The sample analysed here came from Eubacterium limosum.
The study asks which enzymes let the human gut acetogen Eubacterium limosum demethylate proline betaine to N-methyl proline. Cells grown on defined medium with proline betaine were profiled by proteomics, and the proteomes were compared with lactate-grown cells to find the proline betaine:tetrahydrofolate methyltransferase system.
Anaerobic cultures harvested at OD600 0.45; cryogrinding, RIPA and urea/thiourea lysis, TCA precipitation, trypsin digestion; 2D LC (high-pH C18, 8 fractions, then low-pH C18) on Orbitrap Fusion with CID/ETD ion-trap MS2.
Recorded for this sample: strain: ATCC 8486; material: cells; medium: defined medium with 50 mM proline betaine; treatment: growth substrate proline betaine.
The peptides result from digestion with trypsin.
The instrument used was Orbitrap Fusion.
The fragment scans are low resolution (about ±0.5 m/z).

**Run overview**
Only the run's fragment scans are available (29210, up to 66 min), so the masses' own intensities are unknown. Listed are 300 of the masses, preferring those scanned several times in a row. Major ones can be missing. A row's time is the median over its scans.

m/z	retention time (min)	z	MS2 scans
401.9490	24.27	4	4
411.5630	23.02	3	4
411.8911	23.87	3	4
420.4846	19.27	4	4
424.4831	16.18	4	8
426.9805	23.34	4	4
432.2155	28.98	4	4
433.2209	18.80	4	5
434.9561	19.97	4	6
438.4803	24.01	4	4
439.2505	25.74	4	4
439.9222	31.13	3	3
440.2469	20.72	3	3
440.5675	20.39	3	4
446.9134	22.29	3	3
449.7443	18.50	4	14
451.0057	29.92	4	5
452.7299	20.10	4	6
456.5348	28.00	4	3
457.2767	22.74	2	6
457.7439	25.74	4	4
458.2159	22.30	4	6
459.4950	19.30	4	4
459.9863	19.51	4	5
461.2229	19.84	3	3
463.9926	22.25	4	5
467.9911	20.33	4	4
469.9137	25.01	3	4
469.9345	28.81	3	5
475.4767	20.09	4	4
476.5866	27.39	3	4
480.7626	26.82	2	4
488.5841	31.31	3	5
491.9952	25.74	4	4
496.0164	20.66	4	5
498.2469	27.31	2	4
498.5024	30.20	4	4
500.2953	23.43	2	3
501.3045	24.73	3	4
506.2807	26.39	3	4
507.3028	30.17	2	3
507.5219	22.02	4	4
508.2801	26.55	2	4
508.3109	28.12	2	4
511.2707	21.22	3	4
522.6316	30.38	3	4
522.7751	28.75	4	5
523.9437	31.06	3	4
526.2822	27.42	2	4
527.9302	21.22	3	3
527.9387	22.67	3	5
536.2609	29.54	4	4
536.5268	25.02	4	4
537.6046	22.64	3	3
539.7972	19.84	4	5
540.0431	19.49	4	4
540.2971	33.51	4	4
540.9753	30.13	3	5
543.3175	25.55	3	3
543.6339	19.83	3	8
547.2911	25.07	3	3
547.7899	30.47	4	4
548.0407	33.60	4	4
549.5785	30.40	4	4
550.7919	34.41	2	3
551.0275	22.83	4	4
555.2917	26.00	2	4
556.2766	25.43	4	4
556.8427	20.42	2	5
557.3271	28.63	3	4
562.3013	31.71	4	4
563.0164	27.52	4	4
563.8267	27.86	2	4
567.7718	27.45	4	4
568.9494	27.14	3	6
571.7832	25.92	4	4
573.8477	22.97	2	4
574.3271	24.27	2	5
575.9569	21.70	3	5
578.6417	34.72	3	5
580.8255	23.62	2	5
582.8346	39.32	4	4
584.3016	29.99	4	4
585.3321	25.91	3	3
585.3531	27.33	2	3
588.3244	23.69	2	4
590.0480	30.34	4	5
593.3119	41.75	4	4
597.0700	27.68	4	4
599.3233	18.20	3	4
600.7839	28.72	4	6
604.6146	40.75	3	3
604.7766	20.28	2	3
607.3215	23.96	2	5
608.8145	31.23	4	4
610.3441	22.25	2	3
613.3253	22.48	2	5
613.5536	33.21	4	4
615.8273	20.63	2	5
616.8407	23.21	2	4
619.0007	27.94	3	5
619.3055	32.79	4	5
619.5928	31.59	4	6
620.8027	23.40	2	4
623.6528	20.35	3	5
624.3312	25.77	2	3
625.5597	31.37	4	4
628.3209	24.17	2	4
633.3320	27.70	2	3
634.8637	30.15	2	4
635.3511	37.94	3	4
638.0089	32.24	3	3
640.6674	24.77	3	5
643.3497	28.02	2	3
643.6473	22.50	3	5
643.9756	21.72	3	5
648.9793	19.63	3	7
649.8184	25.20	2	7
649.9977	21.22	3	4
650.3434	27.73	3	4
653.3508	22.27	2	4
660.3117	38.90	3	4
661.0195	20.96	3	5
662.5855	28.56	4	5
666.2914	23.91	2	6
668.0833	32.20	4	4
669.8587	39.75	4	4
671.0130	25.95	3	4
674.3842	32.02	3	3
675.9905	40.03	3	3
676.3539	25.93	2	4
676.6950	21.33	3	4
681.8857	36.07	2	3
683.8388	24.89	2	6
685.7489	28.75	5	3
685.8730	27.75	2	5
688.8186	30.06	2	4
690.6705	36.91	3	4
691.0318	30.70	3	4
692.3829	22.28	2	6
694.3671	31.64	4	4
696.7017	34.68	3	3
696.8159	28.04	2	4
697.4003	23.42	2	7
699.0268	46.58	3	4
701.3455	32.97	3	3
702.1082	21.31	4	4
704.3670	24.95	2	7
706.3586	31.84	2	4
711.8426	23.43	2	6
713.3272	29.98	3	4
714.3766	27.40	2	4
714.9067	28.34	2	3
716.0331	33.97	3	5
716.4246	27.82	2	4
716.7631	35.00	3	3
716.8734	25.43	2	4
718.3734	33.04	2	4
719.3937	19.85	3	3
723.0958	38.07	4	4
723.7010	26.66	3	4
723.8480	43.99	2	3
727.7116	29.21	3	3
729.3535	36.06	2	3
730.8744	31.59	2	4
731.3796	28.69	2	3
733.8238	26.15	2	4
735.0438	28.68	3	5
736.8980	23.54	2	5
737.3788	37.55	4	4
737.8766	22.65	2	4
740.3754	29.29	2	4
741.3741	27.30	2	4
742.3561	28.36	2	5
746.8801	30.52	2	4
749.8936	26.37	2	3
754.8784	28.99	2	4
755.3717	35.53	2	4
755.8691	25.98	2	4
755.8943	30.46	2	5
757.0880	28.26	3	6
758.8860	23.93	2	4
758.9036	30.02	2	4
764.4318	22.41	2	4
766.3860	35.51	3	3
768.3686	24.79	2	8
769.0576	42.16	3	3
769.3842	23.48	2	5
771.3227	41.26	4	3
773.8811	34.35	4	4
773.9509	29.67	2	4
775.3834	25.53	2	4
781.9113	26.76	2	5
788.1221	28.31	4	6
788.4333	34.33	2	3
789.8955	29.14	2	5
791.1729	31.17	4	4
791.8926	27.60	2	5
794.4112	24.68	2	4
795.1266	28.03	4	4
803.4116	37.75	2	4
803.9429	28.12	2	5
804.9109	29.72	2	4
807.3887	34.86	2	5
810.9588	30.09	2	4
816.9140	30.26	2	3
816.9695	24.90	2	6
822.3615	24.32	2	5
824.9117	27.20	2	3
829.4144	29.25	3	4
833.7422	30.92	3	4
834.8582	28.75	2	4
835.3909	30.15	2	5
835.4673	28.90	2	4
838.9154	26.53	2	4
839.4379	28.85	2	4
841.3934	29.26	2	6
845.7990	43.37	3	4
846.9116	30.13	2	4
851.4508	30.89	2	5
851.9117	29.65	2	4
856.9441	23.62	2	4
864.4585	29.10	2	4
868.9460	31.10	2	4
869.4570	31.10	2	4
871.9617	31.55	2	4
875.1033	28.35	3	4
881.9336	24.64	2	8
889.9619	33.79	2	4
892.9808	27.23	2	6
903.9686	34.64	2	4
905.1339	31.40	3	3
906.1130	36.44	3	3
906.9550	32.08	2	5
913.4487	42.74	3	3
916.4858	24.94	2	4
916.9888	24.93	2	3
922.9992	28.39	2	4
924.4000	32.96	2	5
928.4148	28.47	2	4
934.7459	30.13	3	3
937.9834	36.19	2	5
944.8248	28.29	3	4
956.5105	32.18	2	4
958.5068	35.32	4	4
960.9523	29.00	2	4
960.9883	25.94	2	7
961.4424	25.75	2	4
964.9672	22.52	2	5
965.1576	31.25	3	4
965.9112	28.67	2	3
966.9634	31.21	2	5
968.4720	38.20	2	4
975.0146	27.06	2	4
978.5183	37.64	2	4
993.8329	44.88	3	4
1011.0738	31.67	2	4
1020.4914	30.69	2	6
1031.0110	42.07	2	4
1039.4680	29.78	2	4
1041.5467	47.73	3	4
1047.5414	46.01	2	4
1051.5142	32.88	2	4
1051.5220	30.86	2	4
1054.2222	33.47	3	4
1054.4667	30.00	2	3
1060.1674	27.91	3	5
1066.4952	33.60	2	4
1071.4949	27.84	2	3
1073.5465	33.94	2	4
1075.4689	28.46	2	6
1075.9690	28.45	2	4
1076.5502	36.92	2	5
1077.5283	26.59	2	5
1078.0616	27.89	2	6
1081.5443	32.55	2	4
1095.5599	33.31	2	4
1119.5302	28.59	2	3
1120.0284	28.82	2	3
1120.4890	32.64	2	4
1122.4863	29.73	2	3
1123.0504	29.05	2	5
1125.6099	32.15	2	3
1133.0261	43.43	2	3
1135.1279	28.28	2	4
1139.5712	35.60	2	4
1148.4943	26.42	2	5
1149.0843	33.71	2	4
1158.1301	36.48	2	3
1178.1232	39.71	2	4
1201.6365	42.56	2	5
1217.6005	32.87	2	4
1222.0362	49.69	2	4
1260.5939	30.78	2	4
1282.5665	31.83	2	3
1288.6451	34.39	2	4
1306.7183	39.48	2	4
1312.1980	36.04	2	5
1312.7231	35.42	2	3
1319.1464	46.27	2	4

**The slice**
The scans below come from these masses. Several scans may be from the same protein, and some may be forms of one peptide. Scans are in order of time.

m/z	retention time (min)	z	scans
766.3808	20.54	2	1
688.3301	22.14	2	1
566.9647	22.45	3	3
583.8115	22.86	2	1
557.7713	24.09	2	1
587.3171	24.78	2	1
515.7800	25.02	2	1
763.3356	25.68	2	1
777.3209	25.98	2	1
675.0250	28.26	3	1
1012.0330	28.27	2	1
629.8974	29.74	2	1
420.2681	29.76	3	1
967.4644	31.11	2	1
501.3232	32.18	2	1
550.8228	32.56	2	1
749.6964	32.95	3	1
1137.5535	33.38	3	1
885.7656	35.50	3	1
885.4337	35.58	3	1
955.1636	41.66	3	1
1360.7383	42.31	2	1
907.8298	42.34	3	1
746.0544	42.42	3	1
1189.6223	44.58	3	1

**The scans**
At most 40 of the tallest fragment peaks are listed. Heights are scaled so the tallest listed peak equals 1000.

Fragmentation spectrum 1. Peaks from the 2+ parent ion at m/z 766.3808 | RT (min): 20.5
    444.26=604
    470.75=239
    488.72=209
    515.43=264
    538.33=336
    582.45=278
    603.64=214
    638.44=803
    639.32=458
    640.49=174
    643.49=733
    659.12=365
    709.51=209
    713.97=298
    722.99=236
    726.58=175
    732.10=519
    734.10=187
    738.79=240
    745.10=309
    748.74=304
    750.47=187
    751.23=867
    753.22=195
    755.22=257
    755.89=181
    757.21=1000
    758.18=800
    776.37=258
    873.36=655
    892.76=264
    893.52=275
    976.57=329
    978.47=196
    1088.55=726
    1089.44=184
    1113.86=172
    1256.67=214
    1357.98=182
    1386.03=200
Peak assignments:
757.21 → precursor-H2O 2+
1088.55 → b9
873.36 → b6
444.26 → y4
659.12 → y7
745.10 → b5
582.45 → b4
515.43 → y5
1256.67 → b11
1089.44 → b9 iso1
Candidates:
1. RYYVYQGSAPAEK, very high, 99%
Source protein: Stage 0 sporulation protein A homolog (B2M23_15250, A0AAC9QWB6)

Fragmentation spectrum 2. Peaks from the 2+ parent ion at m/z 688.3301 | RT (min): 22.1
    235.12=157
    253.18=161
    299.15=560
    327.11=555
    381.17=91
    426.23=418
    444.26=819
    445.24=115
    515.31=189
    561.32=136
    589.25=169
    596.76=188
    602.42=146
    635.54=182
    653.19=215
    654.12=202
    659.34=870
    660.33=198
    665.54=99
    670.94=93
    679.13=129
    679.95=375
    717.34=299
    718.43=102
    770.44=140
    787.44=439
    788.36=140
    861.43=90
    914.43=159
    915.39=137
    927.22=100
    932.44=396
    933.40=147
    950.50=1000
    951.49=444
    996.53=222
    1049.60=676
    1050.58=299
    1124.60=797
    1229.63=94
Relative to scan 1, this peptide measures about 156.10 Da lighter. Recurring here: that scan's y4, y5 and y7. Shifted by that mass: that scan's b4 to 426.23 (b3 here), b5 to 589.25 (b4 here), b6 to 717.34 (b5 here), b9 to 932.44 (b8 here).
Peak assignments:
950.50 → y9
659.34 → y7
444.26 → y4
1049.60 → y10
299.15 → a2
327.11 → b2
951.49 → y9 iso1
787.44 → y8
426.23 → b3
932.44 → b8
1050.58 → y10 iso1
717.34 → b5
660.33 → y7 iso1
515.31 → y5
589.25 → b4
914.43 → b8-H2O
933.40 → b8 iso1
602.42 → y6
770.44 → y8-NH3
788.36 → y8 iso1
561.32 → a4
445.24 → y4 iso1
718.43 → b5 iso1
1229.63 → b11
861.43 → b7
Candidates:
1. YYVYQGSAPAEK, very high, 99%
Source protein: Stage 0 sporulation protein A homolog (B2M23_15250, A0AAC9QWB6)

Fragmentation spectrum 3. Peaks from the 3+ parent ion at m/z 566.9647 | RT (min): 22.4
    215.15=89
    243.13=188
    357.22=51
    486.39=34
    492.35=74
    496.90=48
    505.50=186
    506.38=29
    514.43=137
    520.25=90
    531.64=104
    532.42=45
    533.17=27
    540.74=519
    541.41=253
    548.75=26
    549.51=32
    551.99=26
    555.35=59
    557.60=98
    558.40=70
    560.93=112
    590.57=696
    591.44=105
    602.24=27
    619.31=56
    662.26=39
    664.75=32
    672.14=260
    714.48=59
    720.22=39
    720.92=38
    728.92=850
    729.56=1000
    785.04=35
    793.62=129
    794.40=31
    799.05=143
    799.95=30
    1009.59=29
Peak assignments:
728.92 → y13 2+
590.57 → y11 2+
540.74 → y10 2+
672.14 → y12 2+
243.13 → b2
505.50 → y9 2+
793.62 → y14 2+
560.93 → precursor-H2O 3+
520.25 → b4
215.15 → a2
619.31 → b5
357.22 → b3
1009.59 → y9
602.24 → b5-NH3
Candidates:
1. LENYVAPSLTHAQQK, high, 90%
Source protein: Trimethylamine methyltransferase family protein (PTZ04_19820, A0ABT5UUD6)

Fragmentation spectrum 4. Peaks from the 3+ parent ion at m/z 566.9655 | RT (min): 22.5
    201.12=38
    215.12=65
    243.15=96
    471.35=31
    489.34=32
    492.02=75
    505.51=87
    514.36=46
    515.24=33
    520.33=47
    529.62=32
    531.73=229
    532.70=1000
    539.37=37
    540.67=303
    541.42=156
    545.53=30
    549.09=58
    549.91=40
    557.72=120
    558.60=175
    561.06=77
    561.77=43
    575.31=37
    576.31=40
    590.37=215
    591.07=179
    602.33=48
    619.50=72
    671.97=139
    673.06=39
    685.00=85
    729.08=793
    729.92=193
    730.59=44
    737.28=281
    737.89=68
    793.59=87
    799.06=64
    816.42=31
The same precursor as scan 3 and at about the same time. Shared peaks include scan 3's b4, b5, y9 2+, y10 2+, y11 2+, y12 2+, y13 2+ and y14 2+.
Peak assignments:
729.08 → y13 2+
540.67 → y10 2+
590.37 → y11 2+
671.97 → y12 2+
243.15 → b2
793.59 → y14 2+
505.51 → y9 2+
619.50 → b5
215.12 → a2
602.33 → b5-NH3
520.33 → b4
Candidates:
1. LENYVAPSLTHAQQK, high, 90%
Source protein: Trimethylamine methyltransferase family protein (PTZ04_19820, A0ABT5UUD6)

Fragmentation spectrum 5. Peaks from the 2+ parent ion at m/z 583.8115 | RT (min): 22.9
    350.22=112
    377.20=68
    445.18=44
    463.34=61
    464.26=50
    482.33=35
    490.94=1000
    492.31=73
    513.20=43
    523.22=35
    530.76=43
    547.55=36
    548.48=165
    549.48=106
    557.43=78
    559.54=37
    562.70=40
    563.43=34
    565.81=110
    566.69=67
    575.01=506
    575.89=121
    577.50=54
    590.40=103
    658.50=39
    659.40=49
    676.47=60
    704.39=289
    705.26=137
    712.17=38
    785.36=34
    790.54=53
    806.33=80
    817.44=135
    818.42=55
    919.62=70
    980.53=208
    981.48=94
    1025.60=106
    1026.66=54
Peak assignments:
490.94 → y8 2+
575.01 → precursor-H2O 2+
704.39 → y6
980.53 → y8
705.26 → y6 iso1
817.44 → y7
350.22 → b3
590.40 → y5
981.48 → y8 iso1
377.20 → y3
463.34 → b4
676.47 → b6
818.42 → y7 iso1
790.54 → b7
659.40 → b6-NH3
658.50 → b6-H2O
Candidates:
1. SVYLNVNTTR, very high, 99%
Source protein: 23S rRNA (Uracil-5-)-methyltransferase RumA (B2M23_14860, A0AAC9QW25)

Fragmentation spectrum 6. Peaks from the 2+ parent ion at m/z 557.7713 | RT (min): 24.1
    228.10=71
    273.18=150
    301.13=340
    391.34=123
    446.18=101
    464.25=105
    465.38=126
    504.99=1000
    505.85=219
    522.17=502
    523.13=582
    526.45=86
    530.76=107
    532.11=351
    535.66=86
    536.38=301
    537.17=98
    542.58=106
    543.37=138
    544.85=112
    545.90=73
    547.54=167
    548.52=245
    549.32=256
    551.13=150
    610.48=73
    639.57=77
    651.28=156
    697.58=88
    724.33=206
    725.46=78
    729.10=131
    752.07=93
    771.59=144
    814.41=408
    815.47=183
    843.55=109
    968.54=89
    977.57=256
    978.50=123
Peak assignments:
814.41 → y6
301.13 → b2
977.57 → y7
724.33 → b5
815.47 → y6 iso1
651.28 → y5
273.18 → a2
978.50 → y7 iso1
391.34 → y3
464.25 → b3
446.18 → b3-H2O
968.54 → b7
725.46 → b5 iso1
Candidates:
1. HYYPYPFK, very high, 99%
Source protein: Trimethylamine methyltransferase family protein (PTZ04_19820, A0ABT5UUD6)

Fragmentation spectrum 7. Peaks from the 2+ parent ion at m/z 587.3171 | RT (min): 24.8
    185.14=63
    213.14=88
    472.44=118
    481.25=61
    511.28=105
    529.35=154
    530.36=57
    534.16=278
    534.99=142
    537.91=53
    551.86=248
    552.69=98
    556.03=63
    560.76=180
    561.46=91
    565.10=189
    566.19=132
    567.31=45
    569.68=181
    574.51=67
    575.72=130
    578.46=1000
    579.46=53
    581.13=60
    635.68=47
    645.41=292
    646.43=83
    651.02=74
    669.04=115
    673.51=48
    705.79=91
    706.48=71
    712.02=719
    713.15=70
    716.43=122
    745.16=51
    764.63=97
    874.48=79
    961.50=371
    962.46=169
Peak assignments:
578.46 → precursor-H2O 2+
961.50 → y9
645.41 → y5
962.46 → y9 iso1
529.35 → b6
716.43 → y6
472.44 → y9-H2O 2+
511.28 → b6-H2O
213.14 → b2
646.43 → y5 iso1
874.48 → y8
185.14 → a2
481.25 → y9 2+
537.91 → y10 2+
Candidates:
1. VLSGTAPEMLR, very high, 99%
Source protein: HPr kinase/phosphorylase (hprK, A0ABT5UKL7)

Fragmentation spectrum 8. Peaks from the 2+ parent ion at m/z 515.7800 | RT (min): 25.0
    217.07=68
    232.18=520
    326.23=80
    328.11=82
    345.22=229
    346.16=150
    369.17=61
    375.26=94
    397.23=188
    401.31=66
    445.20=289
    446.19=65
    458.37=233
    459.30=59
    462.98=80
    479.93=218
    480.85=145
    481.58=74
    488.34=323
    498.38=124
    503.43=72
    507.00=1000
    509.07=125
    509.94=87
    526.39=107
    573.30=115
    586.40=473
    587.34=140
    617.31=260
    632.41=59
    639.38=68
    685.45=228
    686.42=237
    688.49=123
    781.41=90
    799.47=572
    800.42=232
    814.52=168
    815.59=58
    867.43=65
Peak assignments:
507.00 → precursor-H2O 2+
799.47 → b7
232.18 → y2
586.40 → y5
445.20 → b4
686.42 → b6
458.37 → y4
800.42 → b7 iso1
345.22 → y3
685.45 → y6
814.52 → y7
346.16 → b3
587.34 → y5 iso1
573.30 → b5
781.41 → b7-H2O
328.11 → b3-H2O
217.07 → b2
446.19 → b4 iso1
459.30 → y4 iso1
815.59 → y7 iso1
Candidates:
1. DTEVQILGR, very high, 99%
Source protein: LexA repressor (lexA, A0AAC9QWZ5)

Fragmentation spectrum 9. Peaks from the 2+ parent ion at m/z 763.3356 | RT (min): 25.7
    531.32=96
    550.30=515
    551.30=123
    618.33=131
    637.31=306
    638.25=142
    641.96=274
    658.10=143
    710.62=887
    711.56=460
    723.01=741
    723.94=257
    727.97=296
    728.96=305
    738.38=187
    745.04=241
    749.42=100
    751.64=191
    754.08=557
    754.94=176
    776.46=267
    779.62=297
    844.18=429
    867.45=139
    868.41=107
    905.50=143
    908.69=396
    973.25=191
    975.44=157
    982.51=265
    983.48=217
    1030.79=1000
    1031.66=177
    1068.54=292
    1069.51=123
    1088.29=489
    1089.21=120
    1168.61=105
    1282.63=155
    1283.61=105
Peak assignments:
754.08 → precursor-H2O 2+
550.30 → y4
637.31 → y5
641.96 → y10 2+
982.51 → y8
738.38 → y6
975.44 → b8
1282.63 → y10
658.10 → b5
638.25 → y5 iso1
867.45 → y7
551.30 → y4 iso1
1168.61 → y9
1283.61 → y10 iso1
Candidates:
1. LENWDETSPYDR selected as M+1, very high, 99%
Source protein: HPr kinase/phosphorylase (hprK, A0ABT5UKL7)

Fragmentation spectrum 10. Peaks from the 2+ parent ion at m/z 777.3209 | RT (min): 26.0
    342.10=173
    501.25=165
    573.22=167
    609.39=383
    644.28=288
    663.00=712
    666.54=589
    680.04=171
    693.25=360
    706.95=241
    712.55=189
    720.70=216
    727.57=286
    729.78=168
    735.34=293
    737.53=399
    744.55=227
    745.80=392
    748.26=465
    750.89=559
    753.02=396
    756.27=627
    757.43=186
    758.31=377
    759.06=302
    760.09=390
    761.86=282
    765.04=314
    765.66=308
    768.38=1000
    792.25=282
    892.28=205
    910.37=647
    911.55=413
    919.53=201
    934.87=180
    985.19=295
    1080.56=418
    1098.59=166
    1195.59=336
Peak assignments:
768.38 → precursor-H2O 2+
663.00 → y11 2+
910.37 → y7
666.54 → y5
1080.56 → y9
911.55 → y7 iso1
1195.59 → y10
644.28 → b6
342.10 → b3-NH3
501.25 → y4-H2O
Candidates:
1. DNEDGLEN[Deamidated]FQTDR, moderate, 80%
Source protein: LexA repressor (lexA, A0AAC9QWZ5), if the peptide is right

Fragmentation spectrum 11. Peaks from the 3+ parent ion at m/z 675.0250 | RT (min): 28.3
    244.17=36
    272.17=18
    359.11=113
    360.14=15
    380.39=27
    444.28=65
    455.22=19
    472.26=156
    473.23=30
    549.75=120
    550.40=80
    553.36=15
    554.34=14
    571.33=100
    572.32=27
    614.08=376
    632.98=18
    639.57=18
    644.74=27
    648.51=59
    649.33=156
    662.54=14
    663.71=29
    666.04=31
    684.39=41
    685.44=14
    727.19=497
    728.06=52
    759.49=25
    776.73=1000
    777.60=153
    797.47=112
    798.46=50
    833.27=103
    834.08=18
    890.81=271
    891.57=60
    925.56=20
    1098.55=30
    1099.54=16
Peak assignments:
776.73 → y13 2+
727.19 → y12 2+
614.08 → y10 2+
890.81 → y15 2+
472.26 → b4
549.75 → y9 2+
359.11 → b3
797.47 → b7
833.27 → y14 2+
571.33 → b5
444.28 → a4
798.46 → b7 iso1
684.39 → b6
244.17 → b2
473.23 → b4 iso1
1098.55 → y9
380.39 → y6 2+
572.32 → b5 iso1
759.49 → y6
925.56 → b8
272.17 → y2
1099.54 → y9 iso1
360.14 → b3 iso1
685.44 → b6 iso1
Candidates:
1. DQDIVILKPQNPNFEPR, very high, 99%
Source protein: LexA repressor (lexA, A0AAC9QWZ5)

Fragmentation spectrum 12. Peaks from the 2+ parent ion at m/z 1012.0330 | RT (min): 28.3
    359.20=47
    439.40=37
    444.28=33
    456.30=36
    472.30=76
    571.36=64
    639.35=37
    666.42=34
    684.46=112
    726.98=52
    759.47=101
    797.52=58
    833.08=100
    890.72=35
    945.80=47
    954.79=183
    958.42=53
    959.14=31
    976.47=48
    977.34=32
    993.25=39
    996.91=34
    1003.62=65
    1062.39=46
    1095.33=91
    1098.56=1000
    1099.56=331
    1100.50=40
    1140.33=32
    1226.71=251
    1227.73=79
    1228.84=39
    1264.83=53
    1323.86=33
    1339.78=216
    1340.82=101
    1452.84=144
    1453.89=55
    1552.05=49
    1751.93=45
Same neutral mass as scan 11, at another charge and at about the same time. The peaks in common include scan 11's b5, b6, b7, y6, y9, y12 2+, y14 2+ and y15 2+.
Peak assignments:
1098.56 → y9
1099.56 → y9 iso1
1226.71 → y10
1339.78 → y11
954.79 → y16 2+
1452.84 → y12
684.46 → b6
1340.82 → y11 iso1
759.47 → y6
833.08 → y14 2+
1227.73 → y10 iso1
472.30 → b4
571.36 → b5
797.52 → b7
1453.89 → y12 iso1
1264.83 → b11
726.98 → y12 2+
1552.05 → y13
359.20 → b3
1751.93 → b15
890.72 → y15 2+
666.42 → b6-H2O
444.28 → a4
Candidates:
1. DQDIVILKPQNPNFEPR, very high, 99%
Source protein: LexA repressor (lexA, A0AAC9QWZ5)

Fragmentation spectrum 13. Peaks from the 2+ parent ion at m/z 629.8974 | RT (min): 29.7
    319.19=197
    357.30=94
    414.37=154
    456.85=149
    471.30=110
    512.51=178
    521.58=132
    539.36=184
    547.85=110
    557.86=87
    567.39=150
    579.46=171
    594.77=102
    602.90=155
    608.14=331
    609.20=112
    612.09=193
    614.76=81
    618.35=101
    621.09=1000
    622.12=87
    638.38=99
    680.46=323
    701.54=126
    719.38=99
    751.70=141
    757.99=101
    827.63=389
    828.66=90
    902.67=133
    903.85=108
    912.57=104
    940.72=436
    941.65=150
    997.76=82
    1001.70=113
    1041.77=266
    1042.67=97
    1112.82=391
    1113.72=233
Peak assignments:
621.09 → precursor-H2O 2+
940.72 → b8
1112.82 → b10
827.63 → b7
680.46 → b6
1041.77 → b9
1113.72 → b10 iso1
319.19 → y3
579.46 → y5
414.37 → y4-H2O or b7 2+
941.65 → b8 iso1
567.39 → b5
902.67 → y8
521.58 → b9 2+
1001.70 → y9
1042.67 → b9 iso1
357.30 → b3
828.66 → b7 iso1
Candidates:
1. TRVPILFLTAK, very high, 99%
Source protein: Stage 0 sporulation protein A homolog (B2M23_15250, A0AAC9QWB6)

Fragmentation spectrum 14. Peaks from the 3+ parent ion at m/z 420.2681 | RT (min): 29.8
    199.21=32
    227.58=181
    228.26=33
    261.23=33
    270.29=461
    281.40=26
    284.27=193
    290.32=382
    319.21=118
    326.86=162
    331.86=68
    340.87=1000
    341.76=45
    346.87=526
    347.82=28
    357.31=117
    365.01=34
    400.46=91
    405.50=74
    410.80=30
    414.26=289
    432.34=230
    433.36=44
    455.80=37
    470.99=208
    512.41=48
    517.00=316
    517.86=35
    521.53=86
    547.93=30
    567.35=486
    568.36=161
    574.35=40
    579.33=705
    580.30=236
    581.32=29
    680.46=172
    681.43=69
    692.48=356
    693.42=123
Same neutral mass as scan 13, in a different charge state and at about the same time. The peaks in common include that scan's b3, b5, b6, b9 2+, y3 and y5.
Peak assignments:
340.87 → b6 2+
579.33 → y5
346.87 → y6 2+
567.35 → b5
290.32 → y5 2+
692.48 → y6
580.30 → y5 iso1
432.34 → y4
470.99 → b8 2+
284.27 → b5 2+
227.58 → b4 2+
680.46 → b6
568.36 → b5 iso1
693.42 → y6 iso1
319.21 → y3
357.31 → b3
521.53 → b9 2+
681.43 → b6 iso1
331.86 → b6-H2O 2+
512.41 → b9-H2O 2+
433.36 → y4 iso1
547.93 → b10-H2O 2+
Candidates:
1. TRVPILFLTAK, very high, 99%
Source protein: Stage 0 sporulation protein A homolog (B2M23_15250, A0AAC9QWB6)

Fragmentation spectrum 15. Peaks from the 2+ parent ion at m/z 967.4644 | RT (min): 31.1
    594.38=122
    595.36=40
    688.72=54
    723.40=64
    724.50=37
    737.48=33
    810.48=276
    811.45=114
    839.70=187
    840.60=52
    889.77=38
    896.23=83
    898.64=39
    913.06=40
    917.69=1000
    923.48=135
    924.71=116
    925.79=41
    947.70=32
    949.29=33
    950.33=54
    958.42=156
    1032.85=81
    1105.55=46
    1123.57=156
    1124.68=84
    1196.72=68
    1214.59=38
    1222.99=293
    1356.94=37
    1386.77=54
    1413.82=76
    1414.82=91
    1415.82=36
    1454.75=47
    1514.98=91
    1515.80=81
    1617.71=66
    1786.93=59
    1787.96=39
Peak assignments: none
Candidates: no confident match

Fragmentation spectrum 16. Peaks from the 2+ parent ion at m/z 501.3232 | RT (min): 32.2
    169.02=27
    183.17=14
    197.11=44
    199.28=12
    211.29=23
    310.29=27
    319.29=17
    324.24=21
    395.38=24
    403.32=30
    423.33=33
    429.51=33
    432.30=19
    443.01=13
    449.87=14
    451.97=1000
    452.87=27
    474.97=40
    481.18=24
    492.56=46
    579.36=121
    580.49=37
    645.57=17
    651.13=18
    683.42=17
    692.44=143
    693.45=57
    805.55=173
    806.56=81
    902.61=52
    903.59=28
Against scan 13, this peptide measures about 257.15 Da lighter. The peaks in common include that scan's y3, y5 and y8. Shifted by that mass: scan 13's b5 to 310.29 (b3 here), b6 to 423.33 (b4 here), b8 to 683.42 (b6 here).
Peak assignments:
451.97 → y8 2+
805.55 → y7
692.44 → y6
579.36 → y5
806.56 → y7 iso1
693.45 → y6 iso1
902.61 → y8
492.56 → precursor-H2O 2+
197.11 → b2
580.49 → y5 iso1
423.33 → b4
403.32 → y7 2+
903.59 → y8 iso1
310.29 → b3
169.02 → a2
395.38 → a4
319.29 → y3
683.42 → b6
Candidates:
1. VPILFLTAK, very high, 99%
Source protein: Stage 0 sporulation protein A homolog (B2M23_15250, A0AAC9QWB6)

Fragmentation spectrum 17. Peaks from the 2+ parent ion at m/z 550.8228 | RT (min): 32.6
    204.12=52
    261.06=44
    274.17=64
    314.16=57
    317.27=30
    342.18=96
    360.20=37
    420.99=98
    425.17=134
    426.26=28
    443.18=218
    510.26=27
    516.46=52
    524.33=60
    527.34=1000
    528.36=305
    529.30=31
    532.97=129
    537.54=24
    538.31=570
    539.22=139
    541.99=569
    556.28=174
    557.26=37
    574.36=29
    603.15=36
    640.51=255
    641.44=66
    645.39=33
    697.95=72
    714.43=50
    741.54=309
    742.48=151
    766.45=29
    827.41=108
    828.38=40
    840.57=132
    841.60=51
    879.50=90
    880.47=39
Peak assignments:
527.34 → y5
541.99 → precursor-H2O 2+
741.54 → y7
528.36 → y5 iso1
640.51 → y6
443.18 → b4-H2O
556.28 → b5-H2O
742.48 → y7 iso1
840.57 → y8
420.99 → y8 2+
342.18 → b3-H2O
879.50 → b8-H2O
641.44 → y6 iso1
204.12 → y2
841.60 → y8 iso1
261.06 → b2
880.47 → b8-H2O iso1
360.20 → b3
557.26 → b5-H2O iso1
317.27 → y3
766.45 → b7-H2O
574.36 → b5
510.26 → y5-NH3
Candidates:
1. EMVTLPLLGK, very high, 99%
Source protein: LexA repressor (lexA, A0AAC9QWZ5)

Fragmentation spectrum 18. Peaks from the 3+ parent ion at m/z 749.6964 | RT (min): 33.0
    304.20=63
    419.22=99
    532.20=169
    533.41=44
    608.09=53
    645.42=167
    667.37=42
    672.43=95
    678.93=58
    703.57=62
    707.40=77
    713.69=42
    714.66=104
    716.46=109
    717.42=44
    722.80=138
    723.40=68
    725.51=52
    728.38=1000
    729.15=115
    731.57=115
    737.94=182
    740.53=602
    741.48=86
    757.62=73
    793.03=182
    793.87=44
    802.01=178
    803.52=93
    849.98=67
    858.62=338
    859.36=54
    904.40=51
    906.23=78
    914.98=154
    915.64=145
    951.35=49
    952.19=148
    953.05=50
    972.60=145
Peak assignments:
858.62 → b15 2+
793.03 → b14-H2O 2+
802.01 → b14 2+
532.20 → y4
645.42 → y5
914.98 → b16 2+
972.60 → b17 2+ or b8
722.80 → b12 2+
716.46 → y6
419.22 → y3
672.43 → b11 2+
803.52 → y7
304.20 → y2
859.36 → b7
608.09 → b10 2+
904.40 → y8
717.42 → y6 iso1
Candidates:
1. NTDREQDILEETSAIIDER, very high, 99%
Source protein: Trimethylamine methyltransferase family protein (PTZ04_19820, A0ABT5UUD6)

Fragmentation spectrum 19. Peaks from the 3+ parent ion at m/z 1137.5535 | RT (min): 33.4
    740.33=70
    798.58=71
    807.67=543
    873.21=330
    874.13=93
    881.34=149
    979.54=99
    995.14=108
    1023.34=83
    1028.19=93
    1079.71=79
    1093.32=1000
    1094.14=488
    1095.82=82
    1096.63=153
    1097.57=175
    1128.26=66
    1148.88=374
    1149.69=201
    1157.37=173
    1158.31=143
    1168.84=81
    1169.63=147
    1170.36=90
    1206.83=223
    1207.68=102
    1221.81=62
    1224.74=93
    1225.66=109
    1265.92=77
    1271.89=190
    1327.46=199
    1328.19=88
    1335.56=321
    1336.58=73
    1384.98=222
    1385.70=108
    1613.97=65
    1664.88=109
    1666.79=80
Peak assignments:
1093.32 → y20 2+
807.67 → y15 2+
1335.56 → y24 2+
1206.83 → y22 2+
1384.98 → y25 2+
1157.37 → y21 2+
1096.63 → b9
881.34 → y16 2+
995.14 → y18 2+
979.54 → b8-H2O
1224.74 → b10
1328.19 → b24-H2O 2+
798.58 → y15-H2O 2+
740.33 → b6
1613.97 → y15
Candidates:
1. EYGYQVQEVQPVDLFPGTGHVETVC[Carbamidomethyl]SLTQK selected as M+2, high, 85%
Source protein: 23S rRNA (Uracil-5-)-methyltransferase RumA (B2M23_14860, A0AAC9QW25)

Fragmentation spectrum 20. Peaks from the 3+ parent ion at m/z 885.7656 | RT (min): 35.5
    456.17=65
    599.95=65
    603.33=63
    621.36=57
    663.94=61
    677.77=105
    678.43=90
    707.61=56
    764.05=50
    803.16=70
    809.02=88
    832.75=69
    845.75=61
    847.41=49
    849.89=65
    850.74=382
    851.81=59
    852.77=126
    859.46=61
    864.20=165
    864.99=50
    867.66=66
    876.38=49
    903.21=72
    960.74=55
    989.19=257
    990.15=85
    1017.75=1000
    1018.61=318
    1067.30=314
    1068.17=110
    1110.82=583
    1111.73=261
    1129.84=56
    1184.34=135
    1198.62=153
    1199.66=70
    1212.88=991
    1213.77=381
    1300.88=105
Peak assignments:
1017.75 → y18 2+
1212.88 → y22 2+
1110.82 → y20 2+
850.74 → b9 or b16 2+
1067.30 → y19 2+
989.19 → y17 2+
1198.62 → y10
1184.34 → y21 2+
852.77 → y23 3+
678.43 → b7
809.02 → y22 3+
903.21 → y15 2+
1199.66 → y10 iso1
867.66 → y7
599.95 → y10 2+
845.75 → y14 2+
663.94 → y11 2+
960.74 → y16 2+
764.05 → y13 2+
Candidates:
1. VMGFSVGGDDYLSKPFSYTELVSR selected as M+1, very high, 99%
Source protein: Stage 0 sporulation protein A homolog (B2M23_15250, A0AAC9QWB6)

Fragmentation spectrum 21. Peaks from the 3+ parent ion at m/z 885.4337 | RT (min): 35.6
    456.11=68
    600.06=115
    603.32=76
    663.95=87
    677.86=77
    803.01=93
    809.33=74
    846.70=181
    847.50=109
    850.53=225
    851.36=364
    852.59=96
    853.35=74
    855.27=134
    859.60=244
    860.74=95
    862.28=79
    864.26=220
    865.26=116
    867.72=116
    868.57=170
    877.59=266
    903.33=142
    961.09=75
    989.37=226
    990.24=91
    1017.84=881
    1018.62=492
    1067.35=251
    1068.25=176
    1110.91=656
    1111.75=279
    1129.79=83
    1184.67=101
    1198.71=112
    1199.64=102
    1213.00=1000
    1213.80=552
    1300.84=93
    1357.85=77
Peak assignments:
1213.00 → y22 2+
1017.84 → y18 2+
1110.91 → y20 2+
851.36 → b16 2+
1067.35 → y19 2+
989.37 → y17 2+
850.53 → b9
903.33 → y15 2+
867.72 → y7
600.06 → y10 2+
1198.71 → y10
1199.64 → y10 iso1
663.95 → y11 2+
Candidates:
1. VMGFSVGGDDYLSKPFSYTELVSR, high, 90%
Source protein: Stage 0 sporulation protein A homolog (B2M23_15250, A0AAC9QWB6)

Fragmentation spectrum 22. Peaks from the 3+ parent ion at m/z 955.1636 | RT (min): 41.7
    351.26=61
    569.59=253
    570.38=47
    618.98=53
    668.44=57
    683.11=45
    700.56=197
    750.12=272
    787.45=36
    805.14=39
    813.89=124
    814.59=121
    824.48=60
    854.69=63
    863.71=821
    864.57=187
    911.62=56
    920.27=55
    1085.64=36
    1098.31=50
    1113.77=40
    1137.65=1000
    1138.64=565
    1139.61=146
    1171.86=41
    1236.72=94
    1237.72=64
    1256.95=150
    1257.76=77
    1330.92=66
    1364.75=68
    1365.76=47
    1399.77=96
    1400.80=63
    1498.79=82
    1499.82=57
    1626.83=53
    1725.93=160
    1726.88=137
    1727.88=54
Peak assignments: none
Candidates: not identified

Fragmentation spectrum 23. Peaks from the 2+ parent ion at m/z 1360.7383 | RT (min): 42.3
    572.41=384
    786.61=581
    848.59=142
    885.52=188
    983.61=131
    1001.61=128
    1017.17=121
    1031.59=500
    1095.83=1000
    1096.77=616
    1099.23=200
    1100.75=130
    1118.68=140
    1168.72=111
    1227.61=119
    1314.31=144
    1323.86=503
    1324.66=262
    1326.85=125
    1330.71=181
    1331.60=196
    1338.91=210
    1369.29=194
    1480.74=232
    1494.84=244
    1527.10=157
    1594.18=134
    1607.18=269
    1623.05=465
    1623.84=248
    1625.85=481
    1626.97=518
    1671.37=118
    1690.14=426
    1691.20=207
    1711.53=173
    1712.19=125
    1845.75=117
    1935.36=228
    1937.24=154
Peak assignments:
1095.83 → y11
1096.77 → y11 iso1
786.61 → y8
1626.97 → b15 iso1
1323.86 → y13
1625.85 → b15
572.41 → y6
1607.18 → y16
1324.66 → y13 iso1
1935.36 → b18
885.52 → y9
1527.10 → b14
983.61 → b9-H2O
1001.61 → b9
1227.61 → b11
Candidates:
1. LGLDEETQDILGIEVPLVTIPVSGGR, high, 90%
Source protein: HPr kinase/phosphorylase (hprK, A0ABT5UKL7)

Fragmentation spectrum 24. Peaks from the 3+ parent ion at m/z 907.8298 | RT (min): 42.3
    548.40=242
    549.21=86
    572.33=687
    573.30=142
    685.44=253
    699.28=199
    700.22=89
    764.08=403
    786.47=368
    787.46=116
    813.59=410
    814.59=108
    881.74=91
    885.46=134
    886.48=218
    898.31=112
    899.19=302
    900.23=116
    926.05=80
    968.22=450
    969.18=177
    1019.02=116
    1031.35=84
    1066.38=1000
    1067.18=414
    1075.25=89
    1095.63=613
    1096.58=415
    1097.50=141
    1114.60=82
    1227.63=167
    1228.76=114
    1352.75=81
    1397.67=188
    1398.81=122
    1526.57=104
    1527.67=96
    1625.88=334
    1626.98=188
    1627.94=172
Peak assignments:
1066.38 → b20-H2O 2+
572.33 → y6
1095.63 → y11
968.22 → b18 2+
1096.58 → y11 iso1
813.59 → b15 2+
764.08 → b14 2+
786.47 → y8
1625.88 → b15
685.44 → y7
548.40 → y11 2+
886.48 → b8
699.28 → b13 2+
1626.98 → b15 iso1
1397.67 → b13
1227.63 → b11
573.30 → y6 iso1
885.46 → y9
1398.81 → b13 iso1
787.46 → y8 iso1
1019.02 → b19 2+
1228.76 → b11 iso1
1075.25 → b20 2+
1114.60 → b10 or b21-H2O 2+
Candidates:
1. LGLDEETQDILGIEVPLVTIPVSGGR selected as M+1, high, 90%
Source protein: HPr kinase/phosphorylase (hprK, A0ABT5UKL7)

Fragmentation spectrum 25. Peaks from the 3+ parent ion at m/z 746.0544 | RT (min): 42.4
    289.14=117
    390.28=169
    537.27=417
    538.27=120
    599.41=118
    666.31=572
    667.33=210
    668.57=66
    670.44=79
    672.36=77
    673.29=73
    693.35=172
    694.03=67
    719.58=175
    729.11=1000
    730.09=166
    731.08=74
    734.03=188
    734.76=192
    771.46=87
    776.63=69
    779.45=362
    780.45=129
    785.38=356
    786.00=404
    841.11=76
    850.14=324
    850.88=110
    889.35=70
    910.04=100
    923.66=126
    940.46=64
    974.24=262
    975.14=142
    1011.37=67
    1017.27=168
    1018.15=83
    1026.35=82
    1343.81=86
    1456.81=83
Peak assignments:
729.11 → b14 2+
666.31 → y5
537.27 → y4
779.45 → y6
785.38 → b15 2+
850.14 → b16 2+
974.24 → b18 2+
667.33 → y5 iso1
390.28 → y3
1017.27 → y18-H2O 2+
780.45 → y6 iso1
923.66 → b17 2+
538.27 → y4 iso1
599.41 → b6
289.14 → y2
771.46 → b8
1343.81 → b13
1456.81 → b14
1026.35 → y18 2+
670.44 → b7
672.36 → b13 2+
841.11 → b16-H2O 2+
776.63 → b15-H2O 2+
Candidates:
1. IALSDVATTDLENLIEFTNR selected as M+1, high, 90%
Source protein: Na/Pi cotransporter family protein (PTZ04_04880, A0ABT5UKY7)

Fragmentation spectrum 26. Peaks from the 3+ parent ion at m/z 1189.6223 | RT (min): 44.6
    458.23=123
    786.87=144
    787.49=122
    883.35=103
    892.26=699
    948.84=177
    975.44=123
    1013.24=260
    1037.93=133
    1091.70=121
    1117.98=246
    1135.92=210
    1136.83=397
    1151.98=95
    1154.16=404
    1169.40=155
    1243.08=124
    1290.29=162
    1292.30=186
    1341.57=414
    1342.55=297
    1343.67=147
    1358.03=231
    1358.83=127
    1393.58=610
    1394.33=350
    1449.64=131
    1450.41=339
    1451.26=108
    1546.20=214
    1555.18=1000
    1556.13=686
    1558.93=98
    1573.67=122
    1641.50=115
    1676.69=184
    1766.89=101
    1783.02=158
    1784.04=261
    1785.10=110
Peak assignments:
1555.18 → y28 2+
892.26 → y16 2+
1393.58 → y25 2+
1450.41 → y26 2+
1013.24 → y18 2+
1358.03 → y24 2+
1135.92 → y20 2+
1676.69 → y31 2+
948.84 → y17 2+
1783.02 → y16
786.87 → y14 2+
1243.08 → y22 2+
458.23 → b5
1641.50 → y30 2+
1766.89 → b17-H2O
1151.98 → y32 3+
Candidates:
1. ITAGDPILATEDVMDQ[Deamidated]IPLPLSFVGTGEHFLLR, low, 40%
Source protein: LexA repressor (lexA, A0AAC9QWZ5), if the peptide is right

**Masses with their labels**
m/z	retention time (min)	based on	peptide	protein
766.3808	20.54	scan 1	RYYVYQGSAPAEK	Stage 0 sporulation protein A homolog (A0AAC9QWB6)
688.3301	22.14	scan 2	YYVYQGSAPAEK	Stage 0 sporulation protein A homolog (A0AAC9QWB6)
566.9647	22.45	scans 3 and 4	LENYVAPSLTHAQQK	Trimethylamine methyltransferase family protein (A0ABT5UUD6)
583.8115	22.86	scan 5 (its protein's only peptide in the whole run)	SVYLNVNTTR	23S rRNA (Uracil-5-)-methyltransferase RumA (A0AAC9QW25) (rests on one peptide)
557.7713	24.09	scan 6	HYYPYPFK	Trimethylamine methyltransferase family protein (A0ABT5UUD6)
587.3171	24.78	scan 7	VLSGTAPEMLR	hprK
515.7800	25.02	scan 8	DTEVQILGR	lexA
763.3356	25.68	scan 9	LENWDETSPYDR selected as M+1	hprK
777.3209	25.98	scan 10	DNEDGLEN[Deamidated]FQTDR (uncertain)	lexA, if the peptide is right
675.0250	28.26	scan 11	DQDIVILKPQNPNFEPR	lexA
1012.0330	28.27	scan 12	DQDIVILKPQNPNFEPR	lexA
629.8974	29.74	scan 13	TRVPILFLTAK	Stage 0 sporulation protein A homolog (A0AAC9QWB6)
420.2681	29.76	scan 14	TRVPILFLTAK	Stage 0 sporulation protein A homolog (A0AAC9QWB6)
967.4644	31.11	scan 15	unassigned	-
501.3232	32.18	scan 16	VPILFLTAK	Stage 0 sporulation protein A homolog (A0AAC9QWB6)
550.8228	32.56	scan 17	EMVTLPLLGK	lexA
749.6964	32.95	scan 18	NTDREQDILEETSAIIDER	Trimethylamine methyltransferase family protein (A0ABT5UUD6)
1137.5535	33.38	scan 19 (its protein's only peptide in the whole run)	EYGYQVQEVQPVDLFPGTGHVETVC[Carbamidomethyl]SLTQK selected as M+2	23S rRNA (Uracil-5-)-methyltransferase RumA (A0AAC9QW25) (rests on one peptide)
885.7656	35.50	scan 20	VMGFSVGGDDYLSKPFSYTELVSR selected as M+1	Stage 0 sporulation protein A homolog (A0AAC9QWB6)
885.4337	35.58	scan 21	VMGFSVGGDDYLSKPFSYTELVSR	Stage 0 sporulation protein A homolog (A0AAC9QWB6)
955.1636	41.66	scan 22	unassigned	-
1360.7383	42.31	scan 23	LGLDEETQDILGIEVPLVTIPVSGGR	hprK
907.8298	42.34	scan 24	LGLDEETQDILGIEVPLVTIPVSGGR selected as M+1	hprK
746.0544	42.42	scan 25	IALSDVATTDLENLIEFTNR selected as M+1	Na/Pi cotransporter family protein (A0ABT5UKY7)
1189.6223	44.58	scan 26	ITAGDPILATEDVMDQ[Deamidated]IPLPLSFVGTGEHFLLR (only a guess)	lexA, if the peptide is right

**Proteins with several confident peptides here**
- Scans 1, 2, 13, 14, 16, 20 and 21: 5 peptides of Stage 0 sporulation protein A homolog (B2M23_15250, A0AAC9QWB6). These scans cover residues 75-85, 92-115 and 122-134 of its 234 residues.
- Scans 3, 4, 6 and 18: 3 peptides of Trimethylamine methyltransferase family protein (PTZ04_19820, A0ABT5UUD6). These scans cover residues 405-446 of its 458 residues.
- Scans 5 and 19: 2 peptides of 23S rRNA (Uracil-5-)-methyltransferase RumA (B2M23_14860, A0AAC9QW25). These scans cover residues 232-241 and 416-445 of its 445 residues.
- Scans 7, 9, 23 and 24: 3 peptides of HPr kinase/phosphorylase (hprK, A0ABT5UKL7). These scans cover residues 192-202 and 236-273 of its 331 residues.
- Scans 8, 11, 12 and 17: 3 peptides of LexA repressor (lexA, A0AAC9QWZ5). These scans cover residues 86-95, 177-193 and 197-205 of its 213 residues. Scans 10 and 26 may belong here too.